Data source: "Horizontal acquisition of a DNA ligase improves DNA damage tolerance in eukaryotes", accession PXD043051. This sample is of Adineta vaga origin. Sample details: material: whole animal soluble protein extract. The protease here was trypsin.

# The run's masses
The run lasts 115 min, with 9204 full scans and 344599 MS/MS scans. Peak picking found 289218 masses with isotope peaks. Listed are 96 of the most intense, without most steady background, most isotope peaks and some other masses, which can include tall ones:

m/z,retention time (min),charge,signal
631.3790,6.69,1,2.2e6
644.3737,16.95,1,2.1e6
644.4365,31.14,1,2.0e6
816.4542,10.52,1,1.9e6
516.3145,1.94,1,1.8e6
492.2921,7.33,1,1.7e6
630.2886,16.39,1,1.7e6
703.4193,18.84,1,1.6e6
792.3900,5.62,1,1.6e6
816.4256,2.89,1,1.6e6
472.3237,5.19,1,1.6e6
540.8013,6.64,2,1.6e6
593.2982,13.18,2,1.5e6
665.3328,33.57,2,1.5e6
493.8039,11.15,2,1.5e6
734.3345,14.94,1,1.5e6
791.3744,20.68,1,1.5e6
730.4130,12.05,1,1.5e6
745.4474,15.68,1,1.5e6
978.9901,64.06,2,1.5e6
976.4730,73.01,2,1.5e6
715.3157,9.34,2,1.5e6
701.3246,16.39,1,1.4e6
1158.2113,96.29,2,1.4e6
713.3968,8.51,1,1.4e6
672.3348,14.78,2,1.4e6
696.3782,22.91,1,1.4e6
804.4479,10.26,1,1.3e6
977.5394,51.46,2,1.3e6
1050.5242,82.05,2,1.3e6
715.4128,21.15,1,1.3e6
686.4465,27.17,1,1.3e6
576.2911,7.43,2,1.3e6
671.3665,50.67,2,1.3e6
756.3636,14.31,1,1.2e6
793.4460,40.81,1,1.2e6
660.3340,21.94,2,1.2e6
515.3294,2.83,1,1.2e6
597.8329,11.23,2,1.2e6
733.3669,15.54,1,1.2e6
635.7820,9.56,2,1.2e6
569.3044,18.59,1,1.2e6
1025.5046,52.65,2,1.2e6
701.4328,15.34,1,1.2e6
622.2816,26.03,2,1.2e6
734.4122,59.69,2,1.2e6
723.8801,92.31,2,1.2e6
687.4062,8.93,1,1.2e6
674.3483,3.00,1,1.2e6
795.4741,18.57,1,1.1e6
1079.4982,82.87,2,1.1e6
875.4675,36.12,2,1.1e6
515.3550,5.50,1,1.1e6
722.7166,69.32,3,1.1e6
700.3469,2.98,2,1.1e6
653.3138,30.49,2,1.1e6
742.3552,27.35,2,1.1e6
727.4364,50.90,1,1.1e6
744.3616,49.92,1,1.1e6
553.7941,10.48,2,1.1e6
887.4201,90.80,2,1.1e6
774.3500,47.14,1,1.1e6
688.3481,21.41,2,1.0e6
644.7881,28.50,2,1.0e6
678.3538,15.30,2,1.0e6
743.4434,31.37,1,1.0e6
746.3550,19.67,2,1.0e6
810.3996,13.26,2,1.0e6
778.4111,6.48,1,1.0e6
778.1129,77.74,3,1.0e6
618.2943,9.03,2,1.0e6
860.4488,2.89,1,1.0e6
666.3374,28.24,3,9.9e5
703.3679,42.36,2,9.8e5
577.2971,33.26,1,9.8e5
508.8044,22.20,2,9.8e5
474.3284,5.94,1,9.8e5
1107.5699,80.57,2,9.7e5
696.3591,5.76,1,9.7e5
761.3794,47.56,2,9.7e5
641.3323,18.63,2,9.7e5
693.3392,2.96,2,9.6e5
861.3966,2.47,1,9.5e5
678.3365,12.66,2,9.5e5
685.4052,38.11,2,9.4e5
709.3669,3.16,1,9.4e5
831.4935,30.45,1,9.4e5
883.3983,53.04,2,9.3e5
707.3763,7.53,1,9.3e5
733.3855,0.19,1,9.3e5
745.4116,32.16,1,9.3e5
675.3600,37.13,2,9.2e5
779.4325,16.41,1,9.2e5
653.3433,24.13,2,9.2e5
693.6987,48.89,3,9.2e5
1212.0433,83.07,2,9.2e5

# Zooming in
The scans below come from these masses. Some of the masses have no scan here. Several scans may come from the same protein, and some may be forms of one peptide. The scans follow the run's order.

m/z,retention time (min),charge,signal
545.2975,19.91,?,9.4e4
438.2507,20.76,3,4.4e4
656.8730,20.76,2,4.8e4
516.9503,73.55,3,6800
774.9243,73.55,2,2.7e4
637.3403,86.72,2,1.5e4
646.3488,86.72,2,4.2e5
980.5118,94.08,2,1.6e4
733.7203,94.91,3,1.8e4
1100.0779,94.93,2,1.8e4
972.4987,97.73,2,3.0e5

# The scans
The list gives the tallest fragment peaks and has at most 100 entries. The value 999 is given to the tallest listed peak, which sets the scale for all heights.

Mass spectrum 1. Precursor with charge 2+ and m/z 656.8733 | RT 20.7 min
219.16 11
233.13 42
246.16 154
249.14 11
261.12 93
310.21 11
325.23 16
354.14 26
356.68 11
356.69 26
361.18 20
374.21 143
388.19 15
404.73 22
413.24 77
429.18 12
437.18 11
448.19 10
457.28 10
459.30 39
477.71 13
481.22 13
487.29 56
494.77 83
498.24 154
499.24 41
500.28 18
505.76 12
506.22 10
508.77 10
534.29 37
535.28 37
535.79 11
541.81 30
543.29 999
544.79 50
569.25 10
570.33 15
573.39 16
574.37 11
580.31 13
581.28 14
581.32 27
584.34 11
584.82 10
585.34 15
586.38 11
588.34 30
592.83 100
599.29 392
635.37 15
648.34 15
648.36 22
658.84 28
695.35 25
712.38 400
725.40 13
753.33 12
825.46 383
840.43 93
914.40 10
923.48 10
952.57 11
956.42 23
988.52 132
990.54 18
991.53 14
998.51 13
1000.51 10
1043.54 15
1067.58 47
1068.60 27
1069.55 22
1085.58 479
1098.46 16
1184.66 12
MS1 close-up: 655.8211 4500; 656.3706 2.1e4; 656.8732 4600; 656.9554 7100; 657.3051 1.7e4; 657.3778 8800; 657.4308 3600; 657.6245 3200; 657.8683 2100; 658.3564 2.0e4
Peptide: KVPYIITHDAR
How sure: 35%
Also possible: KVPYILTHDAR - 30%; KVPYLLTHDAR - 30%
The sequence fits with Ile and with Leu.
Protein: 40S ribosomal protein S4 (BJG266_LOCUS19806, A0A815RPL5, Adineta steineri)
Fragments explained for the leading candidate: 233.13 int PY-CO | 246.16 y2 | 261.12 int PY | 325.23 b3 | 354.14 int THD | 356.69 y6²⁺ | 361.18 y3 | 374.21 int PYI | 413.24 y7²⁺ | 481.22 y4-NH3 | 487.29 int PYII | 494.77 y8²⁺ | 498.24 y4 | 543.29 y9²⁺ | 581.28 y5-H2O | 584.34 b5-NH3 | 588.34 int PYIIT | 592.83 y10²⁺ | 599.29 y5 | 648.36 p-NH3²⁺ | 695.35 y6-NH3 | 712.38 y6 | 725.40 int PYIITH | 825.46 y7 | 952.57 b8 | 988.52 y8 | 1067.58 b9 | 1085.58 y9 | 1184.66 y10

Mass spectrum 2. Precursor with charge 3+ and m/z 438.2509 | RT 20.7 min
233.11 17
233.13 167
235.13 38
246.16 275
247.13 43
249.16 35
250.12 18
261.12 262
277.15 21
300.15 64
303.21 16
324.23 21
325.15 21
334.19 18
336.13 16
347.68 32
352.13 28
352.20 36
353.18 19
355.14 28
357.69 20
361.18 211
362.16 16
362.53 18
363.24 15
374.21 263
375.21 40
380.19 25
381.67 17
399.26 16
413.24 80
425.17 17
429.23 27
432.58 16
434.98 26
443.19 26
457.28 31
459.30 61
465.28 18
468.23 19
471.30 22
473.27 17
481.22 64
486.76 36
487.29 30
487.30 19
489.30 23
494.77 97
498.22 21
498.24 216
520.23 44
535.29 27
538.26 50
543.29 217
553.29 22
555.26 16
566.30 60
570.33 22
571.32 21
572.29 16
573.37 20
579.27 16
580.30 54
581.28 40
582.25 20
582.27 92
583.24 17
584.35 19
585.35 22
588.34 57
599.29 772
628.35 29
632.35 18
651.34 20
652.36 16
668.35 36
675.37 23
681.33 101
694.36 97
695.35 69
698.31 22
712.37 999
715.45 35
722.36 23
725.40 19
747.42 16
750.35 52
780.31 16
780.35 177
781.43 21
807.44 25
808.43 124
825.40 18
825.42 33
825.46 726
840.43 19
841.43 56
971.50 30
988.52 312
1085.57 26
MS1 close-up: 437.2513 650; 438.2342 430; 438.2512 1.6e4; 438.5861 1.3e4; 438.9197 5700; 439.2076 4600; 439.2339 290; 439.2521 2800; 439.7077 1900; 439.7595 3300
Peptide: KVPYIITHDAR
How sure: 30%
Also possible: KVPYILTHDAR - 30%; KVPYLLTHDAR - 30%
The sequence fits with Ile and with Leu.
Protein: 40S ribosomal protein S4 (BJG266_LOCUS19806, A0A815RPL5, Adineta steineri)
Fragments explained for the leading candidate: 233.13 int PY-CO | 246.16 y2 | 249.16 int YI-CO | 261.12 int PY | 277.15 int YI | 300.15 y5²⁺ | 334.19 int ITH-H2O | 347.68 y6-H2O²⁺ | 352.20 int ITH | 361.18 y3 | 362.53 y9³⁺ | 374.21 int PYI | 413.24 y7²⁺ | 432.58 p-NH3³⁺ | 465.28 int IITH | 473.27 int VPYI | 481.22 y4-NH3 | 494.77 y8²⁺ | 498.24 y4 | 543.29 y9²⁺ | 581.28 y5-H2O | 582.27 y5-NH3 | 584.35 b5-NH3 | 588.34 int PYIIT | 599.29 y5 | 694.36 y6-H2O | 695.35 y6-NH3 | 712.37 y6 | 725.40 int PYIITH | 807.44 y7-H2O | 808.43 y7-NH3 | 825.46 y7 | 971.50 y8-NH3 | 988.52 y8 | 1085.57 y9

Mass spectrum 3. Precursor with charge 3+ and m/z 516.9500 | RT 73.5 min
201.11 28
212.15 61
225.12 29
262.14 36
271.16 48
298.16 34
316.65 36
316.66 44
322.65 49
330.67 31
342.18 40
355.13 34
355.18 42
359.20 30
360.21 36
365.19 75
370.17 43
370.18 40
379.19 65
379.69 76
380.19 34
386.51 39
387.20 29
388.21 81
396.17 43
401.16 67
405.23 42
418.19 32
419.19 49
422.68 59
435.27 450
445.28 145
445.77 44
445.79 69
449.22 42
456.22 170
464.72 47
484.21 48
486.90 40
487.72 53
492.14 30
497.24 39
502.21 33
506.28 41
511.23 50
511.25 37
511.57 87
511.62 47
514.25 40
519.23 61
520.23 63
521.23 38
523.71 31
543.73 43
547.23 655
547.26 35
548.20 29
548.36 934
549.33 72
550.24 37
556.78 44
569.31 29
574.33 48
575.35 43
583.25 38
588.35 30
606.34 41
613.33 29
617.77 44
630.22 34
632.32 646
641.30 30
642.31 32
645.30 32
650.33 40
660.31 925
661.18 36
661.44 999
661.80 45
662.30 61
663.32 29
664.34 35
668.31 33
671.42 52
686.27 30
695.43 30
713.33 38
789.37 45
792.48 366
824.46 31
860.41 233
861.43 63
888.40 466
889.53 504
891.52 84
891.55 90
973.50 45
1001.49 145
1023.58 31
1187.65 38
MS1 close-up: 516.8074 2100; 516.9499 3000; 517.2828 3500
Peptide: TREC[Carbamidomethyl]LPMIIFLR
How sure: 99%
Protein: 40S ribosomal protein S4 (BJG266_LOCUS19806, A0A815RPL5, Adineta steineri)
Peaks accounted for: 330.67 b5²⁺ | 342.18 int LPM | 359.20 a3 | 370.17 b3-NH3 | 370.18 b6-H2O²⁺ | 379.19 b6²⁺ | 387.20 b3 | 435.27 y3 | 445.28 y7²⁺ | 502.21 int C[Carbamidomethyl]LPM | 519.23 a4 | 547.23 b4 | 548.36 y4 | 632.32 a5 | 642.31 b5-H2O | 660.31 b5 | 661.44 y5 | 792.48 y6 | 860.41 a7 | 888.40 b7 | 889.53 y7 | 973.50 a8 | 1001.49 b8

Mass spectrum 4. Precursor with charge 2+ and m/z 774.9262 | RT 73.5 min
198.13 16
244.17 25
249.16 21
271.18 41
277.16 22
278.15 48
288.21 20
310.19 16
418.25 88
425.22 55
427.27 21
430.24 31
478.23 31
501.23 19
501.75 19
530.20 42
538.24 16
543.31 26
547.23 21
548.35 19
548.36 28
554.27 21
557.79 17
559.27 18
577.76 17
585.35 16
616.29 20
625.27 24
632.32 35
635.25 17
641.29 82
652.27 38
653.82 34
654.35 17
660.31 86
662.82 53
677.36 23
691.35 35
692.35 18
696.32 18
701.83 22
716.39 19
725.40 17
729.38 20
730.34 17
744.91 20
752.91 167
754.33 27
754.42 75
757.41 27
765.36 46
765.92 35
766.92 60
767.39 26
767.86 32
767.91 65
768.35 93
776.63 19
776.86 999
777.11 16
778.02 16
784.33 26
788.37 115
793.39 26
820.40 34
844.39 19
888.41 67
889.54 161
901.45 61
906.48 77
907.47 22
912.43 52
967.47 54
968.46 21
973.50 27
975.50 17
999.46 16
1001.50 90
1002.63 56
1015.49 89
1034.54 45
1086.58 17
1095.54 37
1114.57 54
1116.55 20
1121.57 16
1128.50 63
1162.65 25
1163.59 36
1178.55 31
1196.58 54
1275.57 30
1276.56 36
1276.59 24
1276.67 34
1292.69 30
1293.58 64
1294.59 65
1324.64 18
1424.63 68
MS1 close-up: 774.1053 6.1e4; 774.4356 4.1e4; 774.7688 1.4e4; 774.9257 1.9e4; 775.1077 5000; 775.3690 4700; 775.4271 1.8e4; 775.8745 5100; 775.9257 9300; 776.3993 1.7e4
Same neutral mass as scan 3, at another charge and at about the same time. Shared peaks include scan 3's b4, b5, b7, b8, y4 and y7.
Peptide: TREC[Carbamidomethyl]LPMIIFLR
How sure: 99%
Protein: 40S ribosomal protein S4 (BJG266_LOCUS19806, A0A815RPL5, Adineta steineri)
Peaks accounted for: 271.18 y2-NH3 | 288.21 y2 | 418.25 y3-NH3 | 530.20 b4-NH3 | 547.23 b4 | 548.36 y4 | 557.79 b9²⁺ | 632.32 a5 | 660.31 b5 | 765.92 p-H2O²⁺ | 888.41 b7 | 889.54 y7 | 973.50 a8 | 1001.50 b8 | 1002.63 y8 | 1086.58 a9 | 1114.57 b9 | 1162.65 y9

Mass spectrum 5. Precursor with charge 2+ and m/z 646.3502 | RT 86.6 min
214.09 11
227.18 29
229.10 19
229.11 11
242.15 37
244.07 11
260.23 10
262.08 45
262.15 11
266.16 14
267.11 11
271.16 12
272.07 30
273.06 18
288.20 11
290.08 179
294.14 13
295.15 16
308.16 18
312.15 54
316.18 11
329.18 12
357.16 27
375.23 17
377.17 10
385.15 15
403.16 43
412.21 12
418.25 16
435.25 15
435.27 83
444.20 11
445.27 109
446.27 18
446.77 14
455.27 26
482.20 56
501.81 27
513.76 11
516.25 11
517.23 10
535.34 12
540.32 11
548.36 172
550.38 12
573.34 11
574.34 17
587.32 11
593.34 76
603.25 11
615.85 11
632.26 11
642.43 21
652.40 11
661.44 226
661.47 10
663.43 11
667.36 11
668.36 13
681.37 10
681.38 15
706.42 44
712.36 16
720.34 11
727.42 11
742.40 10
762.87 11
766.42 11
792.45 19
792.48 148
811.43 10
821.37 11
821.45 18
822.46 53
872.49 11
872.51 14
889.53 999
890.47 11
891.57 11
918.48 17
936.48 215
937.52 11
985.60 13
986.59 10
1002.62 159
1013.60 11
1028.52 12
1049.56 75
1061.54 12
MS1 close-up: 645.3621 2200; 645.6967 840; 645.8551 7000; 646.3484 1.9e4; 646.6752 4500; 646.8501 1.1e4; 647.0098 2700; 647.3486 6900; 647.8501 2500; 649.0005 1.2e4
Against scan 3, this peptide measures about 257.14 Da lighter. Shared peaks include that scan's y3, y4, y5, y6, y7 and y7²⁺. Shifted by that mass: that scan's b4 to 290.08 (b2 here), b5 to 403.16 (b3 here).
Peptide: EC[Carbamidomethyl]LPMIIFLR
How sure: 99%
Protein: 40S ribosomal protein S4 (BJG266_LOCUS19806, A0A815RPL5, Adineta steineri)
Peaks accounted for: 229.10 int PM | 262.08 a2 | 272.07 b2-H2O | 288.20 y2 | 290.08 b2 | 385.15 b3-H2O | 403.16 b3 | 418.25 y3-NH3 | 435.27 y3 | 445.27 y7²⁺ | 455.27 int LPMI | 482.20 b4-H2O | 501.81 y8²⁺ | 548.36 y4 | 661.44 y5 | 792.48 y6 | 872.51 y7-NH3 | 889.53 y7 | 985.60 y8-NH3 | 1002.62 y8
Likely co-fragmented peptide: GALIDDIFALSR [z=2] - 262.15 y2 | 375.23 y3 | 593.34 y5 | 706.42 y6 | 821.45 y7 | 936.48 y8 | 1049.56 y9

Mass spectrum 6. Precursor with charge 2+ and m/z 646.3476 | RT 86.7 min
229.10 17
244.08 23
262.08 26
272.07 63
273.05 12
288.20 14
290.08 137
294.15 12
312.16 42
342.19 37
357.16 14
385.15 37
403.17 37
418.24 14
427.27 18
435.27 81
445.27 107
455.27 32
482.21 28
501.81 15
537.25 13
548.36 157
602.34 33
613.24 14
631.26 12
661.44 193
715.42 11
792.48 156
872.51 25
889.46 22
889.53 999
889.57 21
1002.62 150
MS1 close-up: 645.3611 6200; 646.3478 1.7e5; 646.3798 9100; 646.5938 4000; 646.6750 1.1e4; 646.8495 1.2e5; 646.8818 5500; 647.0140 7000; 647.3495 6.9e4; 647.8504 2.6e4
Same precursor as scan 5 and at about the same time. The peaks in common include scan 5's y3, y4, y5, y6, y7, y7²⁺, y8 and y8²⁺.
Peptide: EC[Carbamidomethyl]LPMIIFLR
How sure: 99%
Protein: 40S ribosomal protein S4 (BJG266_LOCUS19806, A0A815RPL5, Adineta steineri)
Peaks accounted for: 229.10 int PM | 262.08 a2 | 272.07 b2-H2O | 288.20 y2 | 290.08 b2 | 342.19 int LPM | 385.15 b3-H2O | 403.17 b3 | 418.24 y3-NH3 | 435.27 y3 | 445.27 y7²⁺ | 455.27 int LPMI | 482.21 b4-H2O | 501.81 y8²⁺ | 548.36 y4 | 602.34 int PMIIF | 613.24 b5-H2O | 631.26 b5 | 661.44 y5 | 715.42 int PMIIFL | 792.48 y6 | 872.51 y7-NH3 | 889.53 y7 | 1002.62 y8

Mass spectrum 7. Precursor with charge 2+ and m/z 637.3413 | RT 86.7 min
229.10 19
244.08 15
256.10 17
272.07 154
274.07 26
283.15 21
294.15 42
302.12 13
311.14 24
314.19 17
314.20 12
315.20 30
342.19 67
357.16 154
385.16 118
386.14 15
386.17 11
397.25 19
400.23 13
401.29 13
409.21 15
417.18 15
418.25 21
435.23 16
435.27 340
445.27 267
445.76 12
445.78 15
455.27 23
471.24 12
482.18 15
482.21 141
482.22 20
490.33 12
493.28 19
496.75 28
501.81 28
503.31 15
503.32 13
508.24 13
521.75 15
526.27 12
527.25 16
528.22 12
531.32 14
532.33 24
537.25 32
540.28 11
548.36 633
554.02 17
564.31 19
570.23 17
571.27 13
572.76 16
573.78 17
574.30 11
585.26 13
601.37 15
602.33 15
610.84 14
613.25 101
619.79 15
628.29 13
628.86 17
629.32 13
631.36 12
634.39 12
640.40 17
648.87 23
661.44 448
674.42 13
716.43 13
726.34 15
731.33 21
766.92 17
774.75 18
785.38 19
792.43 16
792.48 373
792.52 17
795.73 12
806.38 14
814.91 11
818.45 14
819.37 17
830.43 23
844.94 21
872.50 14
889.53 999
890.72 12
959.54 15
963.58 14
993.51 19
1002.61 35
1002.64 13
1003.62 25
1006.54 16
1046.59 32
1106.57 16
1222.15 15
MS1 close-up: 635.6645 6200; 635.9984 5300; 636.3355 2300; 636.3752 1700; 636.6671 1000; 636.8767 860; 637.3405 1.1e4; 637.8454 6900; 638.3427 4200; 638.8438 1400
Compared with scan 6, the neutral mass is about 18.01 Da lighter. Recurring here: that scan's y3, y4, y5, y6, y7, y7²⁺, y8 and y8²⁺. Moved by the same mass: scan 6's b2 to 272.07, b3 to 385.16, b5 to 613.25.
Peptide: [Glu->pyro-Glu]-EC[Carbamidomethyl]LPMIIFLR
How sure: 90%
Protein: 40S ribosomal protein S4 (BJG266_LOCUS19806, A0A815RPL5, Adineta steineri)
Peaks accounted for: 229.10 int PM | 272.07 b2 | 342.19 int LPM | 357.16 a3 | 385.16 b3 | 418.25 y3-NH3 | 435.27 y3 | 445.27 y7²⁺ | 455.27 int LPMI | 482.21 b4 | 501.81 y8²⁺ | 531.32 y4-NH3 | 548.36 y4 | 585.26 a5 | 602.33 int PMIIF | 613.25 b5 | 661.44 y5 | 726.34 b6 | 792.48 y6 | 872.50 y7-NH3 | 889.53 y7 | 1002.61 y8

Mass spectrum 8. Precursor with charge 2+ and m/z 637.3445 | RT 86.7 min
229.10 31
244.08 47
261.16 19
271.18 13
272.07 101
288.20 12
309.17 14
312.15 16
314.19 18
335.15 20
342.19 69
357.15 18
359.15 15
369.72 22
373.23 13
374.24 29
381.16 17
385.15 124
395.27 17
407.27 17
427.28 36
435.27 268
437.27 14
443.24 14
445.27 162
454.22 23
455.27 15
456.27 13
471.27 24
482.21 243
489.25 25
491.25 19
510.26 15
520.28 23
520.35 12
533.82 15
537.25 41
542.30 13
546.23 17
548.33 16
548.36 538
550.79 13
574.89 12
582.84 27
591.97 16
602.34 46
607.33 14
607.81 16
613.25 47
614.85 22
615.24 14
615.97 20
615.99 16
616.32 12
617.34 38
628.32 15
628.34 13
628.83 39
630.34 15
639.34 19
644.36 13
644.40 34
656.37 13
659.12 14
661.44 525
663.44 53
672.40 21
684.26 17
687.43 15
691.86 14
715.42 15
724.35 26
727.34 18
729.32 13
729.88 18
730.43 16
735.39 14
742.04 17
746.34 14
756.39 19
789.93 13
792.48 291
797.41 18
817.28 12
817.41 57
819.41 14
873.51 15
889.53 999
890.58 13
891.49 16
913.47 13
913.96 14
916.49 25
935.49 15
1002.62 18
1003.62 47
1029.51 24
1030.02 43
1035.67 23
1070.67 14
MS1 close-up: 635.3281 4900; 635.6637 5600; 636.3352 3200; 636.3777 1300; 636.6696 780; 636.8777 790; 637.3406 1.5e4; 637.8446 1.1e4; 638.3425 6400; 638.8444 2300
The same precursor as scan 7 and at about the same time. The peaks in common include that scan's b5, y3, y4, y5, y6, y7, y7²⁺ and y8.
Peptide: [Glu->pyro-Glu]-EC[Carbamidomethyl]LPMIIFLR
How sure: 90%
Protein: 40S ribosomal protein S4 (BJG266_LOCUS19806, A0A815RPL5, Adineta steineri)
Peaks accounted for: 229.10 int PM | 244.08 a2 | 261.16 int IF | 271.18 y2-NH3 | 272.07 b2 | 288.20 y2 | 374.24 int IIF | 385.15 b3 | 435.27 y3 | 445.27 y7²⁺ | 454.22 a4 | 482.21 b4 | 548.36 y4 | 602.34 int PMIIF | 613.25 b5 | 628.34 p-H2O²⁺ | 628.83 p-NH3²⁺ | 644.40 y5-NH3 | 661.44 y5 | 715.42 int PMIIFL | 792.48 y6 | 889.53 y7 | 1002.62 y8

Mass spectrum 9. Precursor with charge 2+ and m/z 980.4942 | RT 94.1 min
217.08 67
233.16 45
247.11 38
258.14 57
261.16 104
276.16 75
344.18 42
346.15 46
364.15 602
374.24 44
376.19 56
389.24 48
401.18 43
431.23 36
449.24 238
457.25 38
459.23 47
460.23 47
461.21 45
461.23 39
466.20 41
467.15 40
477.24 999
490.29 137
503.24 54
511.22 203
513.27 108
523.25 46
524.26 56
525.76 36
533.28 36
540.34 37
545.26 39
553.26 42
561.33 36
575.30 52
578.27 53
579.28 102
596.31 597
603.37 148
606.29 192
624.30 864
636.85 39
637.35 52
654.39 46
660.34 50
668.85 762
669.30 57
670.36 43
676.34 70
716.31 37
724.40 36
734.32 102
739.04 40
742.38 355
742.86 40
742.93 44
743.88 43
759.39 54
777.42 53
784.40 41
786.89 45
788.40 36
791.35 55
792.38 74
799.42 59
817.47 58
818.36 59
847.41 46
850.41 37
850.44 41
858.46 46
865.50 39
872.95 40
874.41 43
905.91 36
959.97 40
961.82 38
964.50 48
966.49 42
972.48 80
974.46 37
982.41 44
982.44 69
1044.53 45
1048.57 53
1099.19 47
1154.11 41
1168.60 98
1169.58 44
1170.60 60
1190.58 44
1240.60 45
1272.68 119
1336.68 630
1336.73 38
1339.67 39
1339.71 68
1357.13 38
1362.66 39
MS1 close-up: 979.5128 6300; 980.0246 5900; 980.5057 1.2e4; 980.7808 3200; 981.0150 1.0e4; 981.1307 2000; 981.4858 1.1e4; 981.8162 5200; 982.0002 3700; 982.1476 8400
Peptide: TDFLFPAGFM[Oxidation]DVITIEK
How sure: 99%
Protein: 40S ribosomal protein S4 (BJG266_LOCUS19806, A0A815RPL5, Adineta steineri)
Peaks accounted for: 217.08 b2 | 233.16 int FL-CO | 258.14 y2-H2O | 261.16 int FL | 276.16 y2 | 346.15 b3-H2O | 364.15 b3 | 376.19 int DFL | 389.24 y3 | 449.24 a4 | 459.23 b4-H2O | 477.24 b4 | 490.29 y4 | 596.31 a5 | 603.37 y5 | 606.29 b5-H2O | 624.30 b5 | 636.85 y12-CH4SO²⁺ | 637.35 y12-CH4SO²⁺ isotope | 660.34 y12-NH3²⁺ | 668.85 y12²⁺ | 742.38 y13²⁺ | 792.38 b7 | 817.47 y7 | 964.50 y8 | 1168.60 y10 | 1272.68 y12-CH4SO | 1336.68 y12

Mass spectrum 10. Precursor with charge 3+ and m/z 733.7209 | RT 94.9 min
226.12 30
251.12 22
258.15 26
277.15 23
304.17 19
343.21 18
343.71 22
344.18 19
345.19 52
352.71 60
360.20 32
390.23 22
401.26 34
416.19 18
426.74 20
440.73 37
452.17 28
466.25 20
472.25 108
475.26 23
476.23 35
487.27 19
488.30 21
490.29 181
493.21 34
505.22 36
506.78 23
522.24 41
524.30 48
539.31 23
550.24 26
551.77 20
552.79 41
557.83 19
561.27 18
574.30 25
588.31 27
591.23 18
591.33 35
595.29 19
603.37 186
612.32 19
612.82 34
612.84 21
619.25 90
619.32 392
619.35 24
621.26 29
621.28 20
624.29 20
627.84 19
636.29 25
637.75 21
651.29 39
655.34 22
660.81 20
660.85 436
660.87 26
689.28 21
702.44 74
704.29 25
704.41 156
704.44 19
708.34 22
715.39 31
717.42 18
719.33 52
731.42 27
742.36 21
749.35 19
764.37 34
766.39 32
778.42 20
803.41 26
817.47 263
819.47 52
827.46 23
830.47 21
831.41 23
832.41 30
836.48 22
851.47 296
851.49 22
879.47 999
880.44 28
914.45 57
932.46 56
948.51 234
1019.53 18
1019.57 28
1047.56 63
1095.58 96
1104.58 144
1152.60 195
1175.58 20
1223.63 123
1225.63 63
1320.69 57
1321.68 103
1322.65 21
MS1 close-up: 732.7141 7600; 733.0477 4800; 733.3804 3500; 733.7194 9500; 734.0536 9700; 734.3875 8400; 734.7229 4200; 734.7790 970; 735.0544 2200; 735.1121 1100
Against scan 9, this peptide measures about 239.17 Da heavier. Recurring here: that scan's y4, y5 and y7.
Peptide: VRTDFLFPAGFMDVITIEK
How sure: 99%
Protein: 40S ribosomal protein S4 (BJG266_LOCUS19806, A0A815RPL5, Adineta steineri)
Peaks accounted for: 258.15 y2-H2O | 343.21 y6-NH3²⁺ | 344.18 int TIE | 472.25 b4 | 490.29 y4 | 493.21 int FMDV | 552.79 b10²⁺ | 591.33 a5 | 603.37 y5 | 612.32 y11²⁺ | 619.25 int PAGFMD | 619.32 b5 | 660.85 y12²⁺ | 702.44 y6 | 749.35 b13²⁺ | 817.47 y7 | 851.47 a7 | 879.47 b7 | 948.51 y8 | 1019.57 a9 | 1047.56 b9 | 1095.58 y9 | 1104.58 b10 | 1152.60 y10 | 1223.63 y11 | 1320.69 y12

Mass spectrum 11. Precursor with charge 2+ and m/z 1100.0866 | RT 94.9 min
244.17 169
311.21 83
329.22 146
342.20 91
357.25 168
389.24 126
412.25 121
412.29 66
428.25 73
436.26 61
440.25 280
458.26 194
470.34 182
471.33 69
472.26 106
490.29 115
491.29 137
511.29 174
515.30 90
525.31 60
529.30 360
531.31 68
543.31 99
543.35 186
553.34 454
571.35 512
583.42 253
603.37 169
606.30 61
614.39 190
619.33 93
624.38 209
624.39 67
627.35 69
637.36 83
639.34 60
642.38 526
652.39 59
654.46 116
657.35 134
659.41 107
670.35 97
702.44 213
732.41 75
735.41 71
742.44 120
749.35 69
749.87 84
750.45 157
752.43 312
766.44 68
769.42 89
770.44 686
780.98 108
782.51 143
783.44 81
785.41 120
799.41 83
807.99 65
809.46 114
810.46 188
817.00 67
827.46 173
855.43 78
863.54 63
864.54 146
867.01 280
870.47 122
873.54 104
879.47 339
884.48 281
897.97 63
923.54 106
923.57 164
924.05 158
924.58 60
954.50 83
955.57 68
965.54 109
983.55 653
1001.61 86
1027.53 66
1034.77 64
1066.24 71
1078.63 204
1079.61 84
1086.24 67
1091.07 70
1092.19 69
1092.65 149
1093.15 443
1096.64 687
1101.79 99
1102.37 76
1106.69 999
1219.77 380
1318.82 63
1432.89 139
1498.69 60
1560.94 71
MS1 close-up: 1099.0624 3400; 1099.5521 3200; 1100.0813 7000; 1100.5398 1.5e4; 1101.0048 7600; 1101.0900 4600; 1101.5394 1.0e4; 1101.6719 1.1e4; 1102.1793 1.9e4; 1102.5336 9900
The same neutral mass as scan 10, in a different charge state and at about the same time. Recurring here: that scan's b4, b5, b7, b13²⁺, y4, y5 and y6.
Peptide: VRTDFLFPAGFMDVITIEK
How sure: 90%
Protein: 40S ribosomal protein S4 (BJG266_LOCUS19806, A0A815RPL5, Adineta steineri)
Peaks accounted for: 389.24 y3 | 472.26 b4 | 490.29 y4 | 603.37 y5 | 619.33 b5 | 702.44 y6 | 732.41 b6 | 749.35 b13²⁺ | 855.43 b15²⁺ | 879.47 b7 | 1091.07 p-H2O²⁺

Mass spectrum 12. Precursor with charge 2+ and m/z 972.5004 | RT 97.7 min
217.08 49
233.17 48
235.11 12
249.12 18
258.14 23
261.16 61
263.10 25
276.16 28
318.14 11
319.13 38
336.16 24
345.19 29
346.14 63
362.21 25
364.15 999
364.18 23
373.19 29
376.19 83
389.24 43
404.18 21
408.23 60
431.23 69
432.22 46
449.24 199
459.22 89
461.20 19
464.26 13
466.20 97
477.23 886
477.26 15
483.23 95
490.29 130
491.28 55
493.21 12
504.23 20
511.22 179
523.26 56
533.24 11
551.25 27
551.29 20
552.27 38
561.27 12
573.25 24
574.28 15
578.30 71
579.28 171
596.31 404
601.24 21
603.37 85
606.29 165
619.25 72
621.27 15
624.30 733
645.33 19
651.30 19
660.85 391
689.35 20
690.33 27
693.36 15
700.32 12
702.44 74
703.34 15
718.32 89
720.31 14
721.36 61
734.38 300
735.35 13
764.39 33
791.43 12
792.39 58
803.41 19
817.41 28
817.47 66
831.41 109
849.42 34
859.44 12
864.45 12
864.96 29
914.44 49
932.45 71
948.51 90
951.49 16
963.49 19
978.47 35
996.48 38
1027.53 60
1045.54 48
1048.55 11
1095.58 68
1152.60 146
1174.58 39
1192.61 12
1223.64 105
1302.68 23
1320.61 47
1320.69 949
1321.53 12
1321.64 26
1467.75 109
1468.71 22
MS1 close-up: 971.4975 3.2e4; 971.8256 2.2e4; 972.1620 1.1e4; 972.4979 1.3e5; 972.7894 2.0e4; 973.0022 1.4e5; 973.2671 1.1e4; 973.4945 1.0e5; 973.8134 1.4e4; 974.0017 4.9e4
Relative to scan 9, the neutral mass is about 15.99 Da lighter. The peaks in common include that scan's b4, b5, b7, y2, y3, y4, y5 and y7. Shifted by that mass, divided by the ion's charge: scan 9's y8 to 948.51, y10 to 1152.60, y12 to 1320.69, y12²⁺ to 660.85, y13²⁺ to 734.38.
Peptide: TDFLFPAGFMDVITIEK
How sure: 99%
Protein: 40S ribosomal protein S4 (BJG266_LOCUS19806, A0A815RPL5, Adineta steineri)
Peaks accounted for: 217.08 b2 | 233.17 int FL-CO | 235.11 int DF-CO | 258.14 y2-H2O | 261.16 int FL | 263.10 int DF | 276.16 y2 | 336.16 a3 | 346.14 b3-H2O | 364.15 b3 | 373.19 int FPAG | 376.19 int DFL | 389.24 y3 | 408.23 int FLF | 449.24 a4 | 459.22 b4-H2O | 477.23 b4 | 490.29 y4 | 493.21 int FMDV | 504.23 int PAGFM | 523.26 int DFLF | 596.31 a5 | 603.37 y5 | 606.29 b5-H2O | 619.25 int PAGFMD | 624.30 b5 | 660.85 y12²⁺ | 693.36 a6 | 702.44 y6 | 703.34 b6-H2O | 721.36 b6 | 734.38 y13²⁺ | 792.39 b7 | 817.47 y7 | 831.41 b8-H2O | 849.42 b8 | 864.45 y15²⁺ | 948.51 y8 | 963.49 p-H2O²⁺ | 978.47 b9-H2O | 996.48 b9 | 1095.58 y9 | 1152.60 y10 | 1223.64 y11 | 1302.68 y12-H2O | 1320.69 y12 | 1467.75 y13

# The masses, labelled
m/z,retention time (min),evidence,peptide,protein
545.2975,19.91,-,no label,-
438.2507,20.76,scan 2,KVPYIITHDAR (I or L uncertain),40S ribosomal protein S4 (A0A815RPL5)
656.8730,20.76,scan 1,KVPYIITHDAR (I or L uncertain),40S ribosomal protein S4 (A0A815RPL5)
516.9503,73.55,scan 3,TREC[Carbamidomethyl]LPMIIFLR,40S ribosomal protein S4 (A0A815RPL5)
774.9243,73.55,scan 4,TREC[Carbamidomethyl]LPMIIFLR,40S ribosomal protein S4 (A0A815RPL5)
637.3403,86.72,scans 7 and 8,[Glu->pyro-Glu]-EC[Carbamidomethyl]LPMIIFLR,40S ribosomal protein S4 (A0A815RPL5)
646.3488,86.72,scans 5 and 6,EC[Carbamidomethyl]LPMIIFLR,40S ribosomal protein S4 (A0A815RPL5)
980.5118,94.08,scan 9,TDFLFPAGFM[Oxidation]DVITIEK,40S ribosomal protein S4 (A0A815RPL5)
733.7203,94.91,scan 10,VRTDFLFPAGFMDVITIEK,40S ribosomal protein S4 (A0A815RPL5)
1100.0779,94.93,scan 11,VRTDFLFPAGFMDVITIEK,40S ribosomal protein S4 (A0A815RPL5)
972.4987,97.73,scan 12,TDFLFPAGFMDVITIEK,40S ribosomal protein S4 (A0A815RPL5)

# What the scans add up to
- Scans 1, 2, 3, 4, 5, 6, 7, 8, 9, 10, 11 and 12: 5 peptides of 40S ribosomal protein S4 (BJG266_LOCUS19806, A0A815RPL5, Adineta steineri). These scans cover residues 39-50, 77-95 and 136-146 of its 262 residues.